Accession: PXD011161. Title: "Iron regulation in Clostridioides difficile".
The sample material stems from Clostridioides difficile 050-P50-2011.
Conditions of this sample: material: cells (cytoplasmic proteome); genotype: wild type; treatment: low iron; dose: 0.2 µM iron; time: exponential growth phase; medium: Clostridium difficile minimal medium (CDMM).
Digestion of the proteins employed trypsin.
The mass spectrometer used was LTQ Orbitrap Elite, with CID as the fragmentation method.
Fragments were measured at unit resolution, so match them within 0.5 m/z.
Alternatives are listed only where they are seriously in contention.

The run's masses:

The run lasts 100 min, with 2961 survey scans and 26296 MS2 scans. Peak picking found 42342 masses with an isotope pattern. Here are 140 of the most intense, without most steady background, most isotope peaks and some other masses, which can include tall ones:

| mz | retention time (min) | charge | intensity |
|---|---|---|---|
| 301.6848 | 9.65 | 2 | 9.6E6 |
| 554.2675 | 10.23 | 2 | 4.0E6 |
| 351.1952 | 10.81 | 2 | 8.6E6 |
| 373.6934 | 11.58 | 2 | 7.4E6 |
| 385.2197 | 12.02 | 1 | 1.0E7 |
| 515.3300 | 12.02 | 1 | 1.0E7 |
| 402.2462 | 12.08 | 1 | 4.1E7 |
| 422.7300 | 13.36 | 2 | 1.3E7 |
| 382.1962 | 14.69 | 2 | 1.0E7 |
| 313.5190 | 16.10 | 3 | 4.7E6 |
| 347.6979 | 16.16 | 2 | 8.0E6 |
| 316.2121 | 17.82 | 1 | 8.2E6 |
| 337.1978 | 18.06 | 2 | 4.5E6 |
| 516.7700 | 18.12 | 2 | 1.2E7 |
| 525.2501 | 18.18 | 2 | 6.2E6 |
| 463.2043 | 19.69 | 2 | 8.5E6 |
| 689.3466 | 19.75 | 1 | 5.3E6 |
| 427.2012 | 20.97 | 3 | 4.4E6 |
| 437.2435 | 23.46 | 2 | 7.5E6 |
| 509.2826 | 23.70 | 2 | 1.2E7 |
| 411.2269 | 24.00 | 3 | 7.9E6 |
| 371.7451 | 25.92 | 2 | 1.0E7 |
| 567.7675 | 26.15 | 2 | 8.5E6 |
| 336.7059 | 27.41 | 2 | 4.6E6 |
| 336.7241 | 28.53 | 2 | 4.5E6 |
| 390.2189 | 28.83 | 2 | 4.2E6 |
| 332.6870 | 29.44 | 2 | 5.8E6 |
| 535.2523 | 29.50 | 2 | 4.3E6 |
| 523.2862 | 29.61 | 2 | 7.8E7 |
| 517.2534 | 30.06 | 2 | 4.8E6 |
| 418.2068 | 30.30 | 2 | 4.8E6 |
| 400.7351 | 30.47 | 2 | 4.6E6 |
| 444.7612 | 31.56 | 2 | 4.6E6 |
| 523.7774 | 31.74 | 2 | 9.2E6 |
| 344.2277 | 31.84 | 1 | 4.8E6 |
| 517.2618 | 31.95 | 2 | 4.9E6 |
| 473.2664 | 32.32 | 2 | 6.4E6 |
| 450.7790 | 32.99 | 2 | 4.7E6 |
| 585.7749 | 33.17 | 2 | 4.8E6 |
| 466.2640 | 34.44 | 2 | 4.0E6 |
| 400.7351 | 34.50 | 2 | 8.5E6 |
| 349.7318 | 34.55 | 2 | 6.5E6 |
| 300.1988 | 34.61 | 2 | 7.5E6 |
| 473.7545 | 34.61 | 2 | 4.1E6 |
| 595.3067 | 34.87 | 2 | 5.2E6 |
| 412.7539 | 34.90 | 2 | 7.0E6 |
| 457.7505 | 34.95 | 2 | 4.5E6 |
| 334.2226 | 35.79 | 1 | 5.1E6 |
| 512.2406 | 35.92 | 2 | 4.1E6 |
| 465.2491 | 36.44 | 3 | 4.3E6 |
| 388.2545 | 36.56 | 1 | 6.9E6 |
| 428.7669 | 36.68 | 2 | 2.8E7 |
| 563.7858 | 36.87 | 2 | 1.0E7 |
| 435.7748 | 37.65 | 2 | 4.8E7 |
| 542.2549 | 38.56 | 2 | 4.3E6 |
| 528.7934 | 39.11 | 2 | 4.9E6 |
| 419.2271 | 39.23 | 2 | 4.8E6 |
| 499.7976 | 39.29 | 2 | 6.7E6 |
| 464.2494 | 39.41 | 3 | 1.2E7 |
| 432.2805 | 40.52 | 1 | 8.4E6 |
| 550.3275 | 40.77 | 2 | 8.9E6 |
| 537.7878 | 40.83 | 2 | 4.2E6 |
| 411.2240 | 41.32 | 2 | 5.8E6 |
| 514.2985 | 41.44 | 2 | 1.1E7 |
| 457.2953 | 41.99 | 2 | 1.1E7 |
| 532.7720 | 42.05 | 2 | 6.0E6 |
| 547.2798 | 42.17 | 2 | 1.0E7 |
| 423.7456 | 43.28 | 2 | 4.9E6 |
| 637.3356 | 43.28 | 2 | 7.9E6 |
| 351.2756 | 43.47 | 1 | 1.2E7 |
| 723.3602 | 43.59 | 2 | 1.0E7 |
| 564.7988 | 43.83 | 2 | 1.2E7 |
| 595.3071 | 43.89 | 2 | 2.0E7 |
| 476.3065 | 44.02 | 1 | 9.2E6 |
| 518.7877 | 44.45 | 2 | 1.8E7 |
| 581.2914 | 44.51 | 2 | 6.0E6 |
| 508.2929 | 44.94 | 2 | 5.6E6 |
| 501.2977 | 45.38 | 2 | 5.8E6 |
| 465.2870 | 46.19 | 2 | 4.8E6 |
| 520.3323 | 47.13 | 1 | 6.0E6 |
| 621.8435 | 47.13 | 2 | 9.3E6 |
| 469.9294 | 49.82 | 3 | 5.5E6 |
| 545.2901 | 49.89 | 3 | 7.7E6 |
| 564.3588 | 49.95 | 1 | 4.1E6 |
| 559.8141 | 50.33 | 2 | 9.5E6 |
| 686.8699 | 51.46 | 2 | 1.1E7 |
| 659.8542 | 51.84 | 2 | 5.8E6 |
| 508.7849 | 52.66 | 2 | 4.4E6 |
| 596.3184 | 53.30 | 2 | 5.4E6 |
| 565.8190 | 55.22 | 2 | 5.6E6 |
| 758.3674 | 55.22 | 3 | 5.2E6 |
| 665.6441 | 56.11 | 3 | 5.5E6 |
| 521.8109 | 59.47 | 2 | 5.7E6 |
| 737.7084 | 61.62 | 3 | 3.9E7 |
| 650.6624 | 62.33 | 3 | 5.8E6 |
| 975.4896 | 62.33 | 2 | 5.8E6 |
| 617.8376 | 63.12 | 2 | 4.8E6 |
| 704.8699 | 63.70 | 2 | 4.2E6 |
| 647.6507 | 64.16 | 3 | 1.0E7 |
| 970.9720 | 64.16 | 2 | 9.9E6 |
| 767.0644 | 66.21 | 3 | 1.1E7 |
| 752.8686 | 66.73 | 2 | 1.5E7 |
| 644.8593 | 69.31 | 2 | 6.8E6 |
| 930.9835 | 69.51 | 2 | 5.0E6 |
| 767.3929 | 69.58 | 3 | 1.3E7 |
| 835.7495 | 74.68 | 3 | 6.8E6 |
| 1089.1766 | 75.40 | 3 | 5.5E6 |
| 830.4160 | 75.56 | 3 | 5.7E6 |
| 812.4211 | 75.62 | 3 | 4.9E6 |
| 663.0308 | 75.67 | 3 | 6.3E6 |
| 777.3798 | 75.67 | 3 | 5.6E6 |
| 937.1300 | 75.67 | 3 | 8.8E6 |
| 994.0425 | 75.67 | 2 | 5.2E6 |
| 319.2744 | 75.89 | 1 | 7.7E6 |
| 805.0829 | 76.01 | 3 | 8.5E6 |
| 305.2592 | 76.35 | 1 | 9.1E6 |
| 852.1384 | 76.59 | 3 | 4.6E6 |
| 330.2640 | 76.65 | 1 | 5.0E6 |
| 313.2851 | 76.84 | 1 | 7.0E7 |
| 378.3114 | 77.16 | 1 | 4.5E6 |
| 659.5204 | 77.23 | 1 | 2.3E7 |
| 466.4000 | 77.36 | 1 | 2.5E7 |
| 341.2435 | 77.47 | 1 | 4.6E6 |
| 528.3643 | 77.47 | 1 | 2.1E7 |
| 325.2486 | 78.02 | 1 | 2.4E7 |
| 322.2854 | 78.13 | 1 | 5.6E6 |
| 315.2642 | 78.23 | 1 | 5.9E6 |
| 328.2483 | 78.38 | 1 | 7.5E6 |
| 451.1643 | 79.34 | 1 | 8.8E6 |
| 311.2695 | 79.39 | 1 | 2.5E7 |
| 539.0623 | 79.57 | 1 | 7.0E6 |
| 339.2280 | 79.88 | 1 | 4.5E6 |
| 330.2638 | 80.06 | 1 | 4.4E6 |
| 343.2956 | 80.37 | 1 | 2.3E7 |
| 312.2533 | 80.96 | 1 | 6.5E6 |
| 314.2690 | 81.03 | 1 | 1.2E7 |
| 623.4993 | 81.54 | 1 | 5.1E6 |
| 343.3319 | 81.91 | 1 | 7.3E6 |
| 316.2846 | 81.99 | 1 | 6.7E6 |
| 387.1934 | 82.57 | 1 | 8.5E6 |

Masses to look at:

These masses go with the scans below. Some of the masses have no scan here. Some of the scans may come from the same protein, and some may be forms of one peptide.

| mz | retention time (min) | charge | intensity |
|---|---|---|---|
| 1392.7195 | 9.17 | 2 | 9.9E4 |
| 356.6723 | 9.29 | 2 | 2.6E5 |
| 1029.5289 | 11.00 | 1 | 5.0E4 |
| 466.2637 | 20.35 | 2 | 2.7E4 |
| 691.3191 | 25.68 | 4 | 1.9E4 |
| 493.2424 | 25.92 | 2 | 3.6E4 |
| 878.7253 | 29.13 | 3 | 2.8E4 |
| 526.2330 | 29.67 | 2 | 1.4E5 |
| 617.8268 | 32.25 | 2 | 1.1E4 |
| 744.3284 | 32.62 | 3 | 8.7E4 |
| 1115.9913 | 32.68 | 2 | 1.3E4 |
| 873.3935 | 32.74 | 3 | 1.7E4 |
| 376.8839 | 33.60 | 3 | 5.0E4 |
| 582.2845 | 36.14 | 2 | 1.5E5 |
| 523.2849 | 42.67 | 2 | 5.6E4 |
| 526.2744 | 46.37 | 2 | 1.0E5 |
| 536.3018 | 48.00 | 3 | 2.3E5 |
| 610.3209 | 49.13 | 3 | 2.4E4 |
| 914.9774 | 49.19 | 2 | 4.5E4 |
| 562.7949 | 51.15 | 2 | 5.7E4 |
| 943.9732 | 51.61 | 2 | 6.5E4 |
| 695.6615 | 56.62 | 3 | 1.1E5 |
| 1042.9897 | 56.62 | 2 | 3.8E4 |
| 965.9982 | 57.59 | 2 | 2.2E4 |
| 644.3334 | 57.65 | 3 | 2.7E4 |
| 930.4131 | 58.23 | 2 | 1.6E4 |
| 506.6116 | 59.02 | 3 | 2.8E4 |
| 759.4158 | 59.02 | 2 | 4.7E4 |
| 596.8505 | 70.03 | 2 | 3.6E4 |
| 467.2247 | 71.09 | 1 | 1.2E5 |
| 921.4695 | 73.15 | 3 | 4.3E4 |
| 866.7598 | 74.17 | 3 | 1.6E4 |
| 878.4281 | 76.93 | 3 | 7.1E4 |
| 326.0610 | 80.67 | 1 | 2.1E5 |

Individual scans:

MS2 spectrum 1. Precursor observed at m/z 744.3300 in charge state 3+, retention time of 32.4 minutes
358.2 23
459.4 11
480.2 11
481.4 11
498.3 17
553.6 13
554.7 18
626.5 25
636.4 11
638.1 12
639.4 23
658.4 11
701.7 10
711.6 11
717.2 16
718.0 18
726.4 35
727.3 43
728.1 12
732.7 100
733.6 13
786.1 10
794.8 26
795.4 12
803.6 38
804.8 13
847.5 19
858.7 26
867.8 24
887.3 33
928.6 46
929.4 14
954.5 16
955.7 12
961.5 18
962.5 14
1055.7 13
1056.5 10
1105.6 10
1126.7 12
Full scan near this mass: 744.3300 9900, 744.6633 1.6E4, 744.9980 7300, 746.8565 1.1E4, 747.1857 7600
Fragment annotation: y7 732.7, b20-H2O++ 928.6, y17++ 803.6, b19++ 887.3, y18-H2O++ 858.7, b6 626.5, y18++ 867.8, y13++ 639.4, y3 358.2, y8 847.5, y9 961.5, b5 498.3, b10 954.5, y9 iso1 962.5, y11++ 553.6, b11 1055.7, y7 iso1 733.6, b12 1126.7, y4 459.4, y6-NH3 658.4, y11 1105.6, b11 iso1 1056.5
Top candidate: EGDPVQGDGVTAGSNN(+0.98)GDTTPNK
Chance of being right: 90%
Source protein: Efflux RND transporter periplasmic adaptor subunit (KRQ00_002861, A0A9P3TYS7)

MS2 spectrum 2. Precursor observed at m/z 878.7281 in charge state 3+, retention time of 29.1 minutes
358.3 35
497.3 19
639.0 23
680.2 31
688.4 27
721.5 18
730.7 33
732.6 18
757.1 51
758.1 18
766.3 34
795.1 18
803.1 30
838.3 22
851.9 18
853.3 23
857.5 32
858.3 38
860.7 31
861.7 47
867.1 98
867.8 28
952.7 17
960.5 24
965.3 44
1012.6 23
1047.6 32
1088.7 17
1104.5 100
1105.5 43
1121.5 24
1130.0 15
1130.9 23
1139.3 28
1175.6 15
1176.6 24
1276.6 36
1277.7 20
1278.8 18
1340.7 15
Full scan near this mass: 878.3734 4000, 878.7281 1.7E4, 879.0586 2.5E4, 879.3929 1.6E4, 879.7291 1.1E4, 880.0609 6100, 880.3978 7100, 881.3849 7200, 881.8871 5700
Against scan 1, the neutral mass is about 403.19 Da heavier. Shared peaks include that scan's y3, y13++ and y17++. Moved by the same mass, divided by the ion's charge: scan 1's b19++ to 1088.7 (b22++ here).
Fragment annotation: y11 1104.5, y18++ 867.1, b15-H2O++ 757.1, y20++ 965.3, y11 iso1 1105.5, y13 1276.6, y3 358.3, b15++ 766.3, b14++ 730.7, y10 1047.6, b13++ 680.2, y17++ 803.1, b23++ 1139.3, y14++ or b6-H2O 688.4, y9 960.5, y13++ 639.0, b9-H2O 1012.6, b17++ 838.3, y13 iso1 1277.7, b14-H2O++ 721.5, b22++ 1088.7, b23-H2O++ 1130.0, y12 1175.6, b13-H2O 1340.7
Top candidate: EM(+15.99)KEGDPVQGDGVTAGSNNGDTTPNK
Chance of being right: 90%
Source protein: Efflux RND transporter periplasmic adaptor subunit (KRQ00_002861, A0A9P3TYS7)

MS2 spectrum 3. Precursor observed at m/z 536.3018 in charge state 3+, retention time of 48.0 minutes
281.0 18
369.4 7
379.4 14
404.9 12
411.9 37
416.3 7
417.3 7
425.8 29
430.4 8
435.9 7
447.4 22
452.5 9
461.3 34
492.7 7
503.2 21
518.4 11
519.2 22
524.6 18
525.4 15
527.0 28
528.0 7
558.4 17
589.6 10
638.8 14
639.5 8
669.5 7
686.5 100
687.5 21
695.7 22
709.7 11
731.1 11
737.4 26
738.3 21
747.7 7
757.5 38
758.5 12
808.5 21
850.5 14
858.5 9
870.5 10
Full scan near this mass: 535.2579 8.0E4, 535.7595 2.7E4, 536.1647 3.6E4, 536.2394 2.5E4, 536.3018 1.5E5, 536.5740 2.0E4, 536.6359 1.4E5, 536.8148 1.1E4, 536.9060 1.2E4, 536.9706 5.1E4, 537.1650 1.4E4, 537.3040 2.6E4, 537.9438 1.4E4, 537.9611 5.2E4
Fragment annotation: y6 686.5, y7 757.5, b9++ 461.3, b8++ 425.8, b7 737.4, b13++ 695.7, y6 iso1 687.5, y5 558.4, b8 850.5, y7++ 379.4, b12++ 638.8, y7 iso1 758.5, b14++ 731.1, b11++ 589.6, y8 870.5, b9-H2O++ 452.5, y4 430.4, y14++ 747.7, b7++ 369.4, y6-NH3 669.5, y8++ 435.9
Top candidate: ISDHAVNIAQQVIAK
Chance of being right: 99%
Source protein: Sodium:phosphate symporter (SAMEA1402366_01250, A0AB74R1N9)

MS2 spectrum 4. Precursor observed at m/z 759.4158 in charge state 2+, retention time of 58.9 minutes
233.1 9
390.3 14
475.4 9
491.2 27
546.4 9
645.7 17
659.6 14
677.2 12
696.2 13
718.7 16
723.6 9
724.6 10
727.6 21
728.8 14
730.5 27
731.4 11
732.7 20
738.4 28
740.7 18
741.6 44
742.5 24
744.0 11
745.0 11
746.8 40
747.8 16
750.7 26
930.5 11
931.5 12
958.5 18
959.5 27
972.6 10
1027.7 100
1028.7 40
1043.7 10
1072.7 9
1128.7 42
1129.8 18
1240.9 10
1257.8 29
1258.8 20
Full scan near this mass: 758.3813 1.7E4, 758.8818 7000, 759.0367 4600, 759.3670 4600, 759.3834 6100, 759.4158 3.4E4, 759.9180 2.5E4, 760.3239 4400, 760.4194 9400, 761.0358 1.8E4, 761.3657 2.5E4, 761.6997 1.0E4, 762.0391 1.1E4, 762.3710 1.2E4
Fragment annotation: y10 1027.7, y11 1128.7, y10 iso1 1028.7, y12 1257.8, b4 491.2, y7 730.5, precursor-H2O++ 750.7, y11 iso1 1129.8, b3 390.3, y6 659.6, y7 iso1 731.4, y9 930.5, b9 972.6, b10 1043.7, b12-H2O or y12-NH3 1240.9, a2 233.1, y4 475.4, y5 546.4
Top candidate: M(+15.99)IETPSIALANTIK
Chance of being right: 99%
Source protein: Sodium:phosphate symporter (SAMEA1402366_01250, A0AB74R1N9)

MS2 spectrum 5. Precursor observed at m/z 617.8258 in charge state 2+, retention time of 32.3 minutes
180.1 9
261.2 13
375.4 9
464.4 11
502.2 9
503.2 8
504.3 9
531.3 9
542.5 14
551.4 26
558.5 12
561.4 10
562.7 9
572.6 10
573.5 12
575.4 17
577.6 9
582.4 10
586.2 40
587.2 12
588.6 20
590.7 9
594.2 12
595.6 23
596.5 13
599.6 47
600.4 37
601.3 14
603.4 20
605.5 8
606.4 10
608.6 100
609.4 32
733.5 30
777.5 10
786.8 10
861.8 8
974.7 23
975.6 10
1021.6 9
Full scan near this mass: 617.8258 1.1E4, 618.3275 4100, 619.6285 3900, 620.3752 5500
Fragment annotation: precursor-H2O++ 608.6, y8 733.5, y10 974.7, y6 575.4, b5-NH3 542.5, b2 261.2, y6-NH3 558.5, y10 iso1 975.6, y11++ 561.4, y5 504.3, b4 502.2, a5 531.3, y9 861.8
Top candidate: IM(+15.99)LQGTASNVGK
Chance of being right: 75%
Next best: none of these - 25%
Source protein: Cobyric acid synthase (cobQ, Q180T4), if the peptide is right

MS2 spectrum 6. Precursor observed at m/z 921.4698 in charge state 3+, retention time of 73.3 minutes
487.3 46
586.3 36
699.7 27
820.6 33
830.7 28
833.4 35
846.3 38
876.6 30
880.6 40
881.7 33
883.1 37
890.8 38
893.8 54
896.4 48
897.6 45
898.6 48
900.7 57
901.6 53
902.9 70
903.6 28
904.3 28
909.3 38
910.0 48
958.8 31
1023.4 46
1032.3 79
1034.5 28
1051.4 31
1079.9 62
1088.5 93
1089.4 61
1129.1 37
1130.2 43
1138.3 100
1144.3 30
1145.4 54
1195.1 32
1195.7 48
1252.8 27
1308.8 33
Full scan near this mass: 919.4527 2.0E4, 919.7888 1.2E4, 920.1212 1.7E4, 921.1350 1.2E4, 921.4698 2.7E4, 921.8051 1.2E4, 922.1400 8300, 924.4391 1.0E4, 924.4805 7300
Fragment annotation: b21++ 1138.3, b20++ or y20++ 1088.5, y10 1032.3, b17++ 893.8, y5 487.3, y8 846.3, y6 586.3, y22++ 1195.1, b18++ 958.8, y21++ 1144.3, b9 904.3, y15++ 830.7
Top candidate: GTTLTIDDSVVNRDIEGEFIVPEGGK with an M+1 precursor
Chance of being right: 70%
Next best: GTTLTIDDSVVN(+0.98)RDIEGEFIVPEGGK - 15%
Either deamidation, or the instrument picked a heavier isotope.
Source protein: Collagen-binding adhesin CbpA (cbpA, A0A9X8RI10)

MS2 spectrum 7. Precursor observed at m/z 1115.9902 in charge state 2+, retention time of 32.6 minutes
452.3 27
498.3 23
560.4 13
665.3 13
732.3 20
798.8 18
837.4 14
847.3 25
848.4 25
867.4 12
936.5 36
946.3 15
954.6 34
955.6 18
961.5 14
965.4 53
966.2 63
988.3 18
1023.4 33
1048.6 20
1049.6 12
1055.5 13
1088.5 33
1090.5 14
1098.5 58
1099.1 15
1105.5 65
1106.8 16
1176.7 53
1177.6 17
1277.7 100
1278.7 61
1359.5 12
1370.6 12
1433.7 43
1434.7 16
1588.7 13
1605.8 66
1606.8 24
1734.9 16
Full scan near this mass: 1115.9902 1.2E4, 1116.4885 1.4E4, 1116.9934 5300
Same neutral mass as scan 1, in a different charge state and at about the same time. The peaks in common include that scan's b5, b10, b11, y7, y8, y9, y11 and y18++.
Fragment annotation: y13 1277.7, y17 1605.8, y11 1105.5, y13 iso1 1278.7, y12 1176.7, y20++ 965.4, y15 1433.7, b10-H2O 936.5, b10 954.6, y11-NH3 1088.5, y21++ 1023.4, y8 847.3, y17 iso1 1606.8, b5 498.3, y7 732.3, y10 1048.6, b10 iso1 955.6, y12 iso1 1177.6, y15 iso1 1434.7, precursor-H2O++ 1106.8, b9-H2O 837.4, y9 961.5, b7-H2O 665.3, y5 560.4, b11 1055.5, y17-NH3 1588.7, y18++ 867.4, y10 iso1 1049.6
Top candidate: EGDPVQGDGVTAGSNN(+0.98)GDTTPNK
Chance of being right: 95%
Source protein: Efflux RND transporter periplasmic adaptor subunit (KRQ00_002861, A0A9P3TYS7)

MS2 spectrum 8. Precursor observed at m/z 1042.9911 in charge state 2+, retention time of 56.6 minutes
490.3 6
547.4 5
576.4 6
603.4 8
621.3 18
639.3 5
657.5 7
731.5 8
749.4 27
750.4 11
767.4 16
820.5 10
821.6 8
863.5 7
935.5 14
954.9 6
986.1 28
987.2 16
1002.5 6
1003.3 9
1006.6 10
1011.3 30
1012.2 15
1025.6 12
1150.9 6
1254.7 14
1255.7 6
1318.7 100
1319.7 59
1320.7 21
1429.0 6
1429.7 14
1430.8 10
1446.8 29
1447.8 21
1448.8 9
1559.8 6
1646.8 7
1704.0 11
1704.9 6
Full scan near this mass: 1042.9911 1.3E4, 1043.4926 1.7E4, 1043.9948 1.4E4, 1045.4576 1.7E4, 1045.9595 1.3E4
Fragment annotation: y11 1318.7, y11 iso1 1319.7, y12 1446.8, y18++ 986.1, b9-H2O 749.4, y12 iso1 1447.8, b8-H2O 621.3, b9 767.4, y7 935.5, y12-NH3 1429.7, y15 1704.0, y8 1006.6, y12-NH3 iso1 1430.8, y6 820.5, y5 657.5, y14 1646.8, b15 1429.0, y13 1559.8, b13 1150.9
Top candidate: GGPGLGSIQPSQADYFM(+15.99)STR
Chance of being right: 99%
Source protein: 2-ketoisovalerate ferredoxin reductase (porA_3, A0AAX3H914)

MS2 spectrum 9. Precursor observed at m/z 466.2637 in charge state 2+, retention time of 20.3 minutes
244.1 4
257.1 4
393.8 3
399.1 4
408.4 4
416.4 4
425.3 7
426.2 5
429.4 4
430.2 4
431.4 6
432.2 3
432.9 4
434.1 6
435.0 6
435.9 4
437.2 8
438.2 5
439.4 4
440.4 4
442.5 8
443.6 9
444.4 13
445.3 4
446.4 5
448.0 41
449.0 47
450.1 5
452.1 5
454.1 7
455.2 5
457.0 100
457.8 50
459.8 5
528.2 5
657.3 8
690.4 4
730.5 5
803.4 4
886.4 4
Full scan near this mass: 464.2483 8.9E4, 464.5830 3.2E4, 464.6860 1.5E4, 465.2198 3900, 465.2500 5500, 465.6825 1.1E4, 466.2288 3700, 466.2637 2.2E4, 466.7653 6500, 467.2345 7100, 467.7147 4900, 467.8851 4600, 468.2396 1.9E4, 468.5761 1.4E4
Fragment annotation: none made
Top candidate: no peptide assigned

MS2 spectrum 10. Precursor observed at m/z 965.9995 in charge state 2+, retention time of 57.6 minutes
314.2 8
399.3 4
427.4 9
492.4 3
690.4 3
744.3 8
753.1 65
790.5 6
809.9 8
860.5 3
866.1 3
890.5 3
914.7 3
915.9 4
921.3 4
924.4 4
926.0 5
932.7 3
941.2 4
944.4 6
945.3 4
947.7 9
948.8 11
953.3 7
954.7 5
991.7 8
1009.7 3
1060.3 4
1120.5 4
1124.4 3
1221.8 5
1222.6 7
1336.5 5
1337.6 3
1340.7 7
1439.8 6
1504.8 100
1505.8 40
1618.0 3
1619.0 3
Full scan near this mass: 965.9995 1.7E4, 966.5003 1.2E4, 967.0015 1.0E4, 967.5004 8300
Fragment annotation: y14 1504.8, y14++ 753.1, y14 iso1 1505.8, b4 427.4, y14-H2O++ or y14-NH3++ 744.3, y9 991.7, y15++ 809.9, b3 314.2, b13 1340.7, b14 1439.8, y12 1336.5, y11 1221.8, a4 399.3, y10 1120.5, y15 1618.0, y4 492.4, y6 690.4, y12 iso1 1337.6, y15 iso1 1619.0, y16++ 866.1, y8 890.5
Top candidate: AEIIPADTETSLVVEESK
Chance of being right: 99%
Source protein: Collagen-binding adhesin CbpA (cbpA, A0A9X8RI10)

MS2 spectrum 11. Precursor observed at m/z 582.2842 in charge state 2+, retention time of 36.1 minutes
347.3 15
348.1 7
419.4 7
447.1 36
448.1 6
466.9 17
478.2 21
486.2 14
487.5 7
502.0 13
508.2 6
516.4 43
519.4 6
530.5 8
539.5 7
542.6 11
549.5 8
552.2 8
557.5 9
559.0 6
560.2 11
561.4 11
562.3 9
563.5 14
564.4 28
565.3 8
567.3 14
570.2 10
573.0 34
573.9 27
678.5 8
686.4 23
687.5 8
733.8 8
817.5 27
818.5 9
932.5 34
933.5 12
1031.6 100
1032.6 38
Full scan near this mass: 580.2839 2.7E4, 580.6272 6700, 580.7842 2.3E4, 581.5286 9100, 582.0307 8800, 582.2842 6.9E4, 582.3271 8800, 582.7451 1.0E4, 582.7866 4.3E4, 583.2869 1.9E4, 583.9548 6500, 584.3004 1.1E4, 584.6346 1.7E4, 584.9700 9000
Fragment annotation: b9 1031.6, b9++ 516.4, b9 iso1 1032.6, b8 932.5, precursor-H2O++ 573.0, b7 817.5, b6 686.4, y4 478.2, b8++ 466.9, y3 347.3, b5-H2O 567.3, b4 486.2, b8 iso1 933.5, b7 iso1 818.5, b6 iso1 687.5
Top candidate: KVEEVTMDVN
Chance of being right: 99%
Source protein: Efflux RND transporter periplasmic adaptor subunit (KRQ00_002861, A0A9P3TYS7)

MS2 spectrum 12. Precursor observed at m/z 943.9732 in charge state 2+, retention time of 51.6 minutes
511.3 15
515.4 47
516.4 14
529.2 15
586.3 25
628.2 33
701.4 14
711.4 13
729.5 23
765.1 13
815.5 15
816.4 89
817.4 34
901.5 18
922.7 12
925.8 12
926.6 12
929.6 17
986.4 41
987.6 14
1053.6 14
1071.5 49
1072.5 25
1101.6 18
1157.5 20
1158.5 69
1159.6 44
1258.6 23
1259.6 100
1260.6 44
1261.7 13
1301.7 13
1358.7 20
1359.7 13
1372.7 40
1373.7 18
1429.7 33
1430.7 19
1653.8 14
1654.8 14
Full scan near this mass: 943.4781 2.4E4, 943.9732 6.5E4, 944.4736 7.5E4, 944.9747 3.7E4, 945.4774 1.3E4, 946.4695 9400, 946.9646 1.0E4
Fragment annotation: none made
Top candidate: unknown

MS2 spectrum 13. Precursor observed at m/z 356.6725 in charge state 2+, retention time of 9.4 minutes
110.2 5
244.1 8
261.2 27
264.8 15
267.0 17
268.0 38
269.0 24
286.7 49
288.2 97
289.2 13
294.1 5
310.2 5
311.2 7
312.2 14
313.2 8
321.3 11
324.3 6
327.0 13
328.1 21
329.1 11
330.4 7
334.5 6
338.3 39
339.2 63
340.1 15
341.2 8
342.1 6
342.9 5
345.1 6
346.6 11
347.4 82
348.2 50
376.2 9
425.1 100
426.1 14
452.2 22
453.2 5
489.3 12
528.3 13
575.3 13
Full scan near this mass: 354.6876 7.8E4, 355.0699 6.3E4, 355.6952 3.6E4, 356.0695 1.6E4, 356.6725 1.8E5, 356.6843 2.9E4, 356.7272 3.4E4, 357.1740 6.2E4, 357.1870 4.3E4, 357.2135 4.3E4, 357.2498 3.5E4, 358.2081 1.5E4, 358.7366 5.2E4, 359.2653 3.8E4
Fragment annotation: none made
Top candidate: unassigned

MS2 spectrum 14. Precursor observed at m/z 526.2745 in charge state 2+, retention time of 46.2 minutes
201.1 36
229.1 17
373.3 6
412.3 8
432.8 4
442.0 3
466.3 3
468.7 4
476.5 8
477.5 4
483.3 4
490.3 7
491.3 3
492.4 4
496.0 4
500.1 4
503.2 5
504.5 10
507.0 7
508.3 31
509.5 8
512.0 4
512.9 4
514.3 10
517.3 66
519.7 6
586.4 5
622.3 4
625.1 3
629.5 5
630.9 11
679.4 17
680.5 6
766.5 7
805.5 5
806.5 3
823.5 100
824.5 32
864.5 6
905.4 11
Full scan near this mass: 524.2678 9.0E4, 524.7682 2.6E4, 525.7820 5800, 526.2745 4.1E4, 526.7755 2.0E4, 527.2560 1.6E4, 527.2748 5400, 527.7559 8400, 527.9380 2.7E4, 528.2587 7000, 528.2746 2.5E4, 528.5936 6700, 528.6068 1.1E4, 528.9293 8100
Fragment annotation: y8 823.5, a2 201.1, y8 iso1 824.5, b2 229.1, y6 679.4, b9 905.4, y7 766.5, b4 373.3, y6 iso1 680.5, y8-H2O 805.5, y5 622.3
Top candidate: DIGSGSQFLK
Chance of being right: 99%
Source protein: Collagen-binding adhesin CbpA (cbpA, A0A9X8RI10)

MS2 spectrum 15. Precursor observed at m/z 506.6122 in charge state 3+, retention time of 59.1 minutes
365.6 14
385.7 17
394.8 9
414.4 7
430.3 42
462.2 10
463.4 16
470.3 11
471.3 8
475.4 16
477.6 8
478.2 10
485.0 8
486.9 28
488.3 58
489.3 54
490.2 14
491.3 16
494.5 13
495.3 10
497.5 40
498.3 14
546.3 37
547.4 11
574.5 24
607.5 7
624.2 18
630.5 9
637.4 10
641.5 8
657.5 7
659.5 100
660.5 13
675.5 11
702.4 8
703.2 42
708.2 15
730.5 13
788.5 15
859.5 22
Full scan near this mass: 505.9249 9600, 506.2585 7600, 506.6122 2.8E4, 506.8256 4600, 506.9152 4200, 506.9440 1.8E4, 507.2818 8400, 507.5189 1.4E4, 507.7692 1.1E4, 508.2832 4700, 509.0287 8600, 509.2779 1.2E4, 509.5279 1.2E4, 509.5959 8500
Same neutral mass as scan 4, in a different charge state and at about the same time. Shared peaks include scan 4's b4, y4, y5, y6 and y7.
Fragment annotation: y6 659.5, b8++ 430.3, y5 546.3, b9++ 486.9, b8 859.5, b4 491.3, y4 475.4, b7 788.5, y7 730.5, y6 iso1 660.5, b6 675.5, y5 iso1 547.4, b7++ 394.8, y6-H2O 641.5, b6-H2O 657.5
Top candidate: M(+15.99)IETPSIALANTIK
Chance of being right: 90%
Source protein: Sodium:phosphate symporter (SAMEA1402366_01250, A0AB74R1N9)

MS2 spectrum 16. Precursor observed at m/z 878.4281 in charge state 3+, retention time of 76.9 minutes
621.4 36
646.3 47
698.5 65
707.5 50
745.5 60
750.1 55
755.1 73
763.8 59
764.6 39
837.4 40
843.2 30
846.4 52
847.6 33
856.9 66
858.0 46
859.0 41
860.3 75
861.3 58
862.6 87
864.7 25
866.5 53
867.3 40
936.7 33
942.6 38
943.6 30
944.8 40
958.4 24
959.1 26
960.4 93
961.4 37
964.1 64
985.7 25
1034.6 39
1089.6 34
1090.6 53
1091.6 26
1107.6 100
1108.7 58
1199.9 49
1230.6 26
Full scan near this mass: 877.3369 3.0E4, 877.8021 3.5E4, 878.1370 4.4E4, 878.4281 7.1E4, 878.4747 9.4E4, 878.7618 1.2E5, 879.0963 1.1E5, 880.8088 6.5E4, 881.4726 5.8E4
Fragment annotation: y9 1107.6, y8 960.4, y6 745.5, b14++ 763.8, y9 iso1 1108.7, y7 846.4, b13++ 707.5, y5 646.3, b15++ 837.4, y8 iso1 961.4, b22++ 1230.6, b18-H2O++ 985.7
Top candidate: APLDDDSREVVDTLFNTVNDIER
Chance of being right: 90%
Source protein: Sodium:phosphate symporter (SAMEA1402366_01250, A0AB74R1N9)

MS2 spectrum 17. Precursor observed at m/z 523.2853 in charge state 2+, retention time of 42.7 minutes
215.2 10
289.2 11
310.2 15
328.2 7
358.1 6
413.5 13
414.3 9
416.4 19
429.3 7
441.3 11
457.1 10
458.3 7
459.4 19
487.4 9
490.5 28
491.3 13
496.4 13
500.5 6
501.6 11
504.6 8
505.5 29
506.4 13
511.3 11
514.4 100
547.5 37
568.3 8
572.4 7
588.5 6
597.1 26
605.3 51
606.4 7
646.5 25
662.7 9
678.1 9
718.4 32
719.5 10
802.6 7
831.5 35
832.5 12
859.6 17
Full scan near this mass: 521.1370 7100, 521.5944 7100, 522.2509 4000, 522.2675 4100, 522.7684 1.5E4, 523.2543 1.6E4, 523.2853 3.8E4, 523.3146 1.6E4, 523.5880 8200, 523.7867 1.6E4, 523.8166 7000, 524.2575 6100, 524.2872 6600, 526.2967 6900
Fragment annotation: precursor-H2O++ 514.4, y5 605.3, y7 831.5, y6 718.4, y7++ 416.4, b3-H2O 310.2, y7 iso1 832.5, y2 289.2, b4 441.3, b2 215.2, y6 iso1 719.5, b3 328.2, y5 iso1 606.4
Top candidate: LTLLDSNNR
Chance of being right: 99%
Source protein: Collagen-binding adhesin CbpA (cbpA, A0A9X8RI10)

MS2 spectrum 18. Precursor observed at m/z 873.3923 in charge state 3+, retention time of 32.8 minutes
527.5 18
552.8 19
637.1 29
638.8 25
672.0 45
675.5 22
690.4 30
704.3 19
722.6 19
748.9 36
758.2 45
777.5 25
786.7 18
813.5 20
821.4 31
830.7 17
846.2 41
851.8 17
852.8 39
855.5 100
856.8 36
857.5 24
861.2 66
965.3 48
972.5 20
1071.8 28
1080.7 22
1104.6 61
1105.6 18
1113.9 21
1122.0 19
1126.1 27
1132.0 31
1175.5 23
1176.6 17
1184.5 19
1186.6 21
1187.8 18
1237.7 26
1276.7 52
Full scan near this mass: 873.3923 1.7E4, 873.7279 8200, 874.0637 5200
Compared with scan 2, the neutral mass is about 16.01 Da lighter. Shared peaks include that scan's y11, y12, y13, y13++ and y20++. Shifted by that mass, divided by the ion's charge: that scan's b13++ to 672.0, b14++ to 722.6, b15++ to 758.2, b22++ to 1080.7.
Fragment annotation: y11 1104.6, y13 1276.7, y20++ 965.3, b13++ 672.0, b15++ 758.2, b15-H2O++ 748.9, b6 690.4, b16-H2O++ 777.5, y13++ 638.8, y12 1175.5, b22++ 1080.7, y6 675.5, b11 1186.6, b20++ 972.5, y11++ 552.8, b14++ 722.6, y11 iso1 1105.6, b11 iso1 1187.8, b16++ 786.7, y12 iso1 1176.6, y25+++ 830.7
Top candidate: EMKEGDPVQGDGVTAGSNNGDTTPNK
Chance of being right: 90%
Source protein: Efflux RND transporter periplasmic adaptor subunit (KRQ00_002861, A0A9P3TYS7)

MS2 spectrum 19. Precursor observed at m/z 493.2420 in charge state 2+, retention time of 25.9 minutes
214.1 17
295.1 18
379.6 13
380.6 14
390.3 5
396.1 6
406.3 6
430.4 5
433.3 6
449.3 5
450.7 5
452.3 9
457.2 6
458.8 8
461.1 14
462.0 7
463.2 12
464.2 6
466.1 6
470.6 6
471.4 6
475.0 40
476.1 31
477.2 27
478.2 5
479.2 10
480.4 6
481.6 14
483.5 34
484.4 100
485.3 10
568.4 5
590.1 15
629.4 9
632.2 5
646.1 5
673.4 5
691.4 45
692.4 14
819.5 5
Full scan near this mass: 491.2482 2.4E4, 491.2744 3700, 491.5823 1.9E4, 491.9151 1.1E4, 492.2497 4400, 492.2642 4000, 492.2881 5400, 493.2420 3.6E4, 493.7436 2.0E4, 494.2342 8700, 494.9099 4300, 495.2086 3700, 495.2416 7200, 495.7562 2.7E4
Fragment annotation: precursor-H2O++ 484.4, y6 691.4, y4 477.2, b2 295.1, y6 iso1 692.4, b3 396.1, y6-H2O 673.4, y4 iso1 478.2, y3 390.3
Top candidate: FM(+15.99)TISSQR
Chance of being right: 99%
Source protein: Collagen-binding adhesin CbpA (cbpA, A0A9X8RI10)

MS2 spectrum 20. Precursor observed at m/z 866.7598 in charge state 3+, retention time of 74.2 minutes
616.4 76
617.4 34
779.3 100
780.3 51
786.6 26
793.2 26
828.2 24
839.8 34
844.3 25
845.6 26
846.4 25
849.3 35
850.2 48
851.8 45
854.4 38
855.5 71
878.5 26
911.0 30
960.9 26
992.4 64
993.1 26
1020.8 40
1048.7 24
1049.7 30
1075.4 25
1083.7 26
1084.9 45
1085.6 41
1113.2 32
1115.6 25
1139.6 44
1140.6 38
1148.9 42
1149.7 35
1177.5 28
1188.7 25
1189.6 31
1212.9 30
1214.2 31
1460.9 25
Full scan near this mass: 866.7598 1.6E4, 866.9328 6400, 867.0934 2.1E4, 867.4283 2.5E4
Fragment annotation: y9 779.3, y8 616.4, b9-H2O 855.5, b19++ 992.4, y9 iso1 780.3, b22++ 1084.9, y12 1139.6, b24++ 1148.9, b20++ 1020.8, y12 iso1 1140.6, y8 iso1 617.4, b23++ 1113.2, b26++ 1212.9, b25++ or y24-H2O++ 1177.5, y10 878.5, b12 1188.7
Top candidate: IGGAFVQAESEVSAINM(+15.99)VYGGAGAGAR
Chance of being right: 90%
Source protein: 2-ketoisovalerate ferredoxin reductase (porA_3, A0AAX3H914)

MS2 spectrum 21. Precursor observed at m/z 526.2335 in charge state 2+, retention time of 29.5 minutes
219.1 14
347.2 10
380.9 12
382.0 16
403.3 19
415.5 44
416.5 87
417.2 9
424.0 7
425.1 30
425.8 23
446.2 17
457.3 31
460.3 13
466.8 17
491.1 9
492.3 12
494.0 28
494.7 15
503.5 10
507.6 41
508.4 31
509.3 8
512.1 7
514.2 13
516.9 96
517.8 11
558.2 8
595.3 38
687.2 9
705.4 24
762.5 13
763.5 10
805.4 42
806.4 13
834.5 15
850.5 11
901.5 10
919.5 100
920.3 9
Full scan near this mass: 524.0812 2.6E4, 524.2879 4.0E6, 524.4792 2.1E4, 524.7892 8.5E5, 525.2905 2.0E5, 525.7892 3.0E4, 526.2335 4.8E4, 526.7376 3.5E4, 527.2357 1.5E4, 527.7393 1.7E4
Compared with scan 11, this peptide measures about 112.10 Da lighter. Recurring here: scan 11's y3. Shifted by that mass: scan 11's b7 to 705.4 (b6 here), b9 to 919.5 (b8 here).
Fragment annotation: b8 919.5, precursor-H2O++ 516.9, y5 595.3, b4 457.3, b6 705.4, b8-H2O 901.5, y3 347.2, b8 iso1 920.3, b5 558.2
Top candidate: VEEVTM(+15.99)DVN
Chance of being right: 99%
Source protein: Efflux RND transporter periplasmic adaptor subunit (KRQ00_002861, A0A9P3TYS7)

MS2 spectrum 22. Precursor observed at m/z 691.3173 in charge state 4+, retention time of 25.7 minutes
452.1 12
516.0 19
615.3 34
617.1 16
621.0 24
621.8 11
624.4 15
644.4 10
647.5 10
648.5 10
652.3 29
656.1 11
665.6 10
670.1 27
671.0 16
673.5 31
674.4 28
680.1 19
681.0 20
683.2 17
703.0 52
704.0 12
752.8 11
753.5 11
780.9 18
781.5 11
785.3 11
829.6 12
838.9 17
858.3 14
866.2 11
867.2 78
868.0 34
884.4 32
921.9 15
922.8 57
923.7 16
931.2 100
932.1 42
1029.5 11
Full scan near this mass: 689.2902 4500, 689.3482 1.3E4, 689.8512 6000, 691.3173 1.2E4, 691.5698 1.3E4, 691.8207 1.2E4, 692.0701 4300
Relative to scan 2, the neutral mass is about 128.08 Da heavier. Recurring here: that scan's b13++. Shifted by that mass, divided by the ion's charge: scan 2's y13++ to 703.0 (y14++ here), y17++ to 867.2 (y18++ here), y18++ to 931.2 (y19++ here).
Fragment annotation: y19++ 931.2, y18++ 867.2, y14++ 703.0, b8-H2O 884.4, y13++ 652.3, b13++ 680.1, b9++ 516.0, y16++ 780.9, y17++ 838.9, y15++ 752.8
Top candidate: EM(+15.99)KEGDPVQGDGVTAGSNNGDTTPNKK
Chance of being right: 90%
Source protein: Efflux RND transporter periplasmic adaptor subunit (KRQ00_002861, A0A9P3TYS7)

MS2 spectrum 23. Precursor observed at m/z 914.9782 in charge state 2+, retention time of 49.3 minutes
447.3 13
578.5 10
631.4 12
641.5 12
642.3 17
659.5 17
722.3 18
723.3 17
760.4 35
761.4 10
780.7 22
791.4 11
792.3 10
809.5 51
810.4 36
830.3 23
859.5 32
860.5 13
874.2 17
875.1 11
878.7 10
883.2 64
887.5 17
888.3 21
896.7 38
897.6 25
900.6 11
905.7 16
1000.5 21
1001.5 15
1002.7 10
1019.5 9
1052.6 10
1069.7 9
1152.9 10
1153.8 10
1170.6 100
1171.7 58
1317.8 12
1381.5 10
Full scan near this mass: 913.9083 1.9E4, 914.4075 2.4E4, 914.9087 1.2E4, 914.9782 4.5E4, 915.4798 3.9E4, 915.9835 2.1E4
Fragment annotation: y10 1170.6, y10 iso1 1171.7, y6 760.4, y7 859.5, y14++ 780.7, b7-NH3 642.3, b7 or y11++ 659.5, y7 iso1 860.5, y11 1317.8, y5 631.4, b7-H2O 641.5, y6 iso1 761.4, b11-NH3 1052.6, b11 1069.7
Top candidate: LGVGANM(+15.99)PTLVENQELK
Chance of being right: 90%
Source protein: L-cystine uptake protein TcyP (BN1095_620125, A0A069B0L2)

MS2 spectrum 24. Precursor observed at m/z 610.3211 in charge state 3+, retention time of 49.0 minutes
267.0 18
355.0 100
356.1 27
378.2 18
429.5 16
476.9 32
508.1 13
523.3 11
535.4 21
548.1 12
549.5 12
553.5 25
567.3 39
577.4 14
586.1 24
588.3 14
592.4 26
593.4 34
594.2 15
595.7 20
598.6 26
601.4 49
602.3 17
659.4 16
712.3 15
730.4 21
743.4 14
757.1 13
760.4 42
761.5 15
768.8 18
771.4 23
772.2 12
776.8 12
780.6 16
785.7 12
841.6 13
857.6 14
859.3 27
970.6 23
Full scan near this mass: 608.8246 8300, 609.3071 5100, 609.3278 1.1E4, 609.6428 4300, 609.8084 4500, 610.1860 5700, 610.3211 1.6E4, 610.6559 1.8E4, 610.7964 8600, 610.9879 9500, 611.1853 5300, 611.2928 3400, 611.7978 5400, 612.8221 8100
The same neutral mass as scan 23, in a different charge state and at about the same time. Recurring here: scan 23's y6, y7 and y14++.
Fragment annotation: y6 760.4, b10-H2O++ 476.9, y7 859.3, y10++ 586.1, b10 970.6, b11++ 535.4, b9++ 429.5, y14++ 780.6, b7 or y11++ 659.4, y6 iso1 761.5, b9 857.6, b15++ 785.7
Top candidate: LGVGANM(+15.99)PTLVENQELK
Chance of being right: 90%
Source protein: L-cystine uptake protein TcyP (BN1095_620125, A0A069B0L2)

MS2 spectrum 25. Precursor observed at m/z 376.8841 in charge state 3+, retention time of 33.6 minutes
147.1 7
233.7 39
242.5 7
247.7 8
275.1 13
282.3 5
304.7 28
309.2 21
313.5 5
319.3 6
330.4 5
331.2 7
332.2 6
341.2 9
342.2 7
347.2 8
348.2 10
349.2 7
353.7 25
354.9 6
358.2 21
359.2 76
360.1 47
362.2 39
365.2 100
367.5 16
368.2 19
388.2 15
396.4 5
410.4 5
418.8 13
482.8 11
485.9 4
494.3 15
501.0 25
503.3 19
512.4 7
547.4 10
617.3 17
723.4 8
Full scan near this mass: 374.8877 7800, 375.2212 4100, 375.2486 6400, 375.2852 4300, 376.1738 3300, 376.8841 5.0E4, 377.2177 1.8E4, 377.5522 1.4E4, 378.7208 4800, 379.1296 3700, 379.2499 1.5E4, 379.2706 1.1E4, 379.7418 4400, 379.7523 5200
Fragment annotation: b6-H2O++ 362.2, b5-H2O++ 304.7, y5++ 309.2, y4 503.3, y5 617.3, y3 388.2, b4-H2O 494.3, y2 275.1, b7-H2O++ 418.8, b8-H2O++ 482.8, b6-H2O 723.4, b4-H2O++ 247.7, y1 147.1, b4 512.4
Top candidate: ERLINDLQK
Chance of being right: 85%
Next best: none of these - 15%
Source protein: Sodium:phosphate symporter (SAMEA1402366_01250, A0AB74R1N9)

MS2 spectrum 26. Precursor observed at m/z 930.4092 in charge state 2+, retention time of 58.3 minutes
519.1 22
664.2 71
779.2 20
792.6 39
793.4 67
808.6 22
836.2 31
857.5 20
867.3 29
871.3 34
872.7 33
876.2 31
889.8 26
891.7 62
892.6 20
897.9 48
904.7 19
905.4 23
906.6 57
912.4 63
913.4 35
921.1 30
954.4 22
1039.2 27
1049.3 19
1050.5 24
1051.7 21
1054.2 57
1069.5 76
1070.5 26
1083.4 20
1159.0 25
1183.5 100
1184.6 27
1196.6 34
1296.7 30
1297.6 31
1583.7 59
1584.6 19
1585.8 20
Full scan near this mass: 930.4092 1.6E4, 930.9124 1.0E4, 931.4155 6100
Fragment annotation: y10 1183.5, y9 1069.5, y6 664.2, y7 793.4, y14 1583.7, y8 906.6, y14++ 792.6, b10 1196.6, y11 iso1 1297.6, y11 1296.7, y10 iso1 1184.6, y9 iso1 1070.5, b9-NH3 1050.5, b8 954.4
Top candidate: YIGDDINYIEGSEDEK
Chance of being right: 99%
Source protein: Collagen-binding adhesin CbpA (cbpA, A0A9X8RI10)

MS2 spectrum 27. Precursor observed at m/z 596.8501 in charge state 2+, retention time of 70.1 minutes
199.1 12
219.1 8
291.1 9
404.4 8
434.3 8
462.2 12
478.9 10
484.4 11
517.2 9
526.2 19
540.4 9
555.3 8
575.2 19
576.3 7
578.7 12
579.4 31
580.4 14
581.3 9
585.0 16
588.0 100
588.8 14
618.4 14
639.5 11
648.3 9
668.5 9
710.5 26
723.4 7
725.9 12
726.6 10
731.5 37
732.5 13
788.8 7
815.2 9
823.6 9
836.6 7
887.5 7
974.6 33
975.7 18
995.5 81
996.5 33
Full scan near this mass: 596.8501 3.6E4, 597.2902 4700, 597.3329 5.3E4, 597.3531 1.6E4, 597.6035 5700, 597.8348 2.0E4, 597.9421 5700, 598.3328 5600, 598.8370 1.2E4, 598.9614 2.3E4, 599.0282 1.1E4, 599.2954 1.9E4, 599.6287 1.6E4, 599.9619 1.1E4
Fragment annotation: precursor-H2O++ 588.0, y7 731.5, y10 974.6, b6 575.2, y10 iso1 975.7, y6 618.4, y7 iso1 732.5, b5 462.2, a7 648.3, y3 291.1, y4 404.4, b2 219.1, a5 434.3, b6 iso1 576.3, y9 887.5
Top candidate: FASGVLTILSGK
Chance of being right: 99%
Source protein: Collagen-binding adhesin CbpA (cbpA, A0A9X8RI10)

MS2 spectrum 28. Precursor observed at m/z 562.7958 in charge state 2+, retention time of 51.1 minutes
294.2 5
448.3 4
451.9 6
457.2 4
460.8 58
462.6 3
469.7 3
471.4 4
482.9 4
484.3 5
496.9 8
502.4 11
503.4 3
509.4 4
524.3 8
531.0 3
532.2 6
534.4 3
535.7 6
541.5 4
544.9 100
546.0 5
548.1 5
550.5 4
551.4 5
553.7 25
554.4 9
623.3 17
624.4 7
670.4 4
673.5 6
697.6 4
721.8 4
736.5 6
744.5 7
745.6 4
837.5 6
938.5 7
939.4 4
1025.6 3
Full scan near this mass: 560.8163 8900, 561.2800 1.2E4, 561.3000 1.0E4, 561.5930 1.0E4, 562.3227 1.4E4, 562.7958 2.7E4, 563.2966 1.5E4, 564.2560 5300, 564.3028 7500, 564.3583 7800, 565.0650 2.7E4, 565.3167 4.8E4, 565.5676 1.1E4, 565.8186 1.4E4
Fragment annotation: y8-H2O++ 460.8, precursor-H2O++ 553.7, y5 623.3, b5 502.4, y4 524.3, y8 938.5, y5 iso1 624.4, y7 837.5, y6 736.5, b5-H2O 484.3, y2 294.2, y8 iso1 939.4, y9 1025.6, b5 iso1 503.4
Top candidate: VSTTLVDDFK
Chance of being right: 99%
Source protein: Collagen-binding adhesin CbpA (cbpA, A0A9X8RI10)

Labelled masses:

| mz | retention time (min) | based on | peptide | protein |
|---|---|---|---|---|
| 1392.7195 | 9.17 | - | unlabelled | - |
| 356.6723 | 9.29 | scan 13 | unlabelled | - |
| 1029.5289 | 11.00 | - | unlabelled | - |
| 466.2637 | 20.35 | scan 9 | unlabelled | - |
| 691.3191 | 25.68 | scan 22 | EM(+15.99)KEGDPVQGDGVTAGSNNGDTTPNKK | Efflux RND transporter periplasmic adaptor subunit (A0A9P3TYS7) |
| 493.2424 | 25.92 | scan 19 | FM(+15.99)TISSQR | cbpA |
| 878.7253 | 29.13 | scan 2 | EM(+15.99)KEGDPVQGDGVTAGSNNGDTTPNK | Efflux RND transporter periplasmic adaptor subunit (A0A9P3TYS7) |
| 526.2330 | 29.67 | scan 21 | VEEVTM(+15.99)DVN | Efflux RND transporter periplasmic adaptor subunit (A0A9P3TYS7) |
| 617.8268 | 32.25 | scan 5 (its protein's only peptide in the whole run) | IM(+15.99)LQGTASNVGK (uncertain) | cobQ, if the peptide is right (rests on one peptide) |
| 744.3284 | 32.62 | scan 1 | EGDPVQGDGVTAGSNN(+0.98)GDTTPNK | Efflux RND transporter periplasmic adaptor subunit (A0A9P3TYS7) |
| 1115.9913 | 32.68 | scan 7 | EGDPVQGDGVTAGSNN(+0.98)GDTTPNK | Efflux RND transporter periplasmic adaptor subunit (A0A9P3TYS7) |
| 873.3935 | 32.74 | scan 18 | EMKEGDPVQGDGVTAGSNNGDTTPNK | Efflux RND transporter periplasmic adaptor subunit (A0A9P3TYS7) |
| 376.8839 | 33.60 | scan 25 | ERLINDLQK | Sodium:phosphate symporter (A0AB74R1N9) |
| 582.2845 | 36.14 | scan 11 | KVEEVTMDVN | Efflux RND transporter periplasmic adaptor subunit (A0A9P3TYS7) |
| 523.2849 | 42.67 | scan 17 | LTLLDSNNR | cbpA |
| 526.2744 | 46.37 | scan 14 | DIGSGSQFLK | cbpA |
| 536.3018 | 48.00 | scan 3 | ISDHAVNIAQQVIAK | Sodium:phosphate symporter (A0AB74R1N9) |
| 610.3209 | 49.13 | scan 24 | LGVGANM(+15.99)PTLVENQELK | L-cystine uptake protein TcyP (A0A069B0L2) |
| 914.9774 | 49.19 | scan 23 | LGVGANM(+15.99)PTLVENQELK | L-cystine uptake protein TcyP (A0A069B0L2) |
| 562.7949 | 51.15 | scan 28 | VSTTLVDDFK | cbpA |
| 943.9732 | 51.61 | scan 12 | unlabelled | - |
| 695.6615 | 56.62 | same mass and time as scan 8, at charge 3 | GGPGLGSIQPSQADYFM(+15.99)STR | 2-ketoisovalerate ferredoxin reductase (A0AAX3H914) |
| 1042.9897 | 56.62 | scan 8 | GGPGLGSIQPSQADYFM(+15.99)STR | 2-ketoisovalerate ferredoxin reductase (A0AAX3H914) |
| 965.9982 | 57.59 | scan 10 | AEIIPADTETSLVVEESK | cbpA |
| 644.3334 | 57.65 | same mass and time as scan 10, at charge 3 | AEIIPADTETSLVVEESK | cbpA |
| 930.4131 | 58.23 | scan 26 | YIGDDINYIEGSEDEK | cbpA |
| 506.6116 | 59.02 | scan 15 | M(+15.99)IETPSIALANTIK | Sodium:phosphate symporter (A0AB74R1N9) |
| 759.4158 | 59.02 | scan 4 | M(+15.99)IETPSIALANTIK | Sodium:phosphate symporter (A0AB74R1N9) |
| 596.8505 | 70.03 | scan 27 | FASGVLTILSGK | cbpA |
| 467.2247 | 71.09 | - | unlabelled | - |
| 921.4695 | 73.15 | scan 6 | GTTLTIDDSVVNRDIEGEFIVPEGGK with an M+1 precursor (uncertain) | cbpA |
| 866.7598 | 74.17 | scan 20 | IGGAFVQAESEVSAINM(+15.99)VYGGAGAGAR | 2-ketoisovalerate ferredoxin reductase (A0AAX3H914) |
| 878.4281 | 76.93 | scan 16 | APLDDDSREVVDTLFNTVNDIER | Sodium:phosphate symporter (A0AB74R1N9) |
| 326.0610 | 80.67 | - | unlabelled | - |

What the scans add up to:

- Scans 1, 2, 7, 11, 18, 21 and 22: 5 peptides of Efflux RND transporter periplasmic adaptor subunit (KRQ00_002861, A0A9P3TYS7). These scans cover residues 374-409 of its 409 residues.
- Scans 3, 4, 15, 16 and 25: 4 peptides of Sodium:phosphate symporter (SAMEA1402366_01250, A0AB74R1N9). These scans cover residues 329-342, 377-385, 397-419 and 523-537 of its 542 residues.
- Scans 6, 10, 14, 17, 19, 26, 27 and 28: 8 peptides of Collagen-binding adhesin CbpA (cbpA, A0A9X8RI10). These scans cover residues 180-191, 272-297, 316-324, 537-546, 605-614, 671-678, 732-749 and 838-853 of its 1232 residues.
- Scans 8 and 20: 2 peptides of 2-ketoisovalerate ferredoxin reductase (porA_3, A0AAX3H914). These scans cover residues 46-72 and 107-126 of its 359 residues.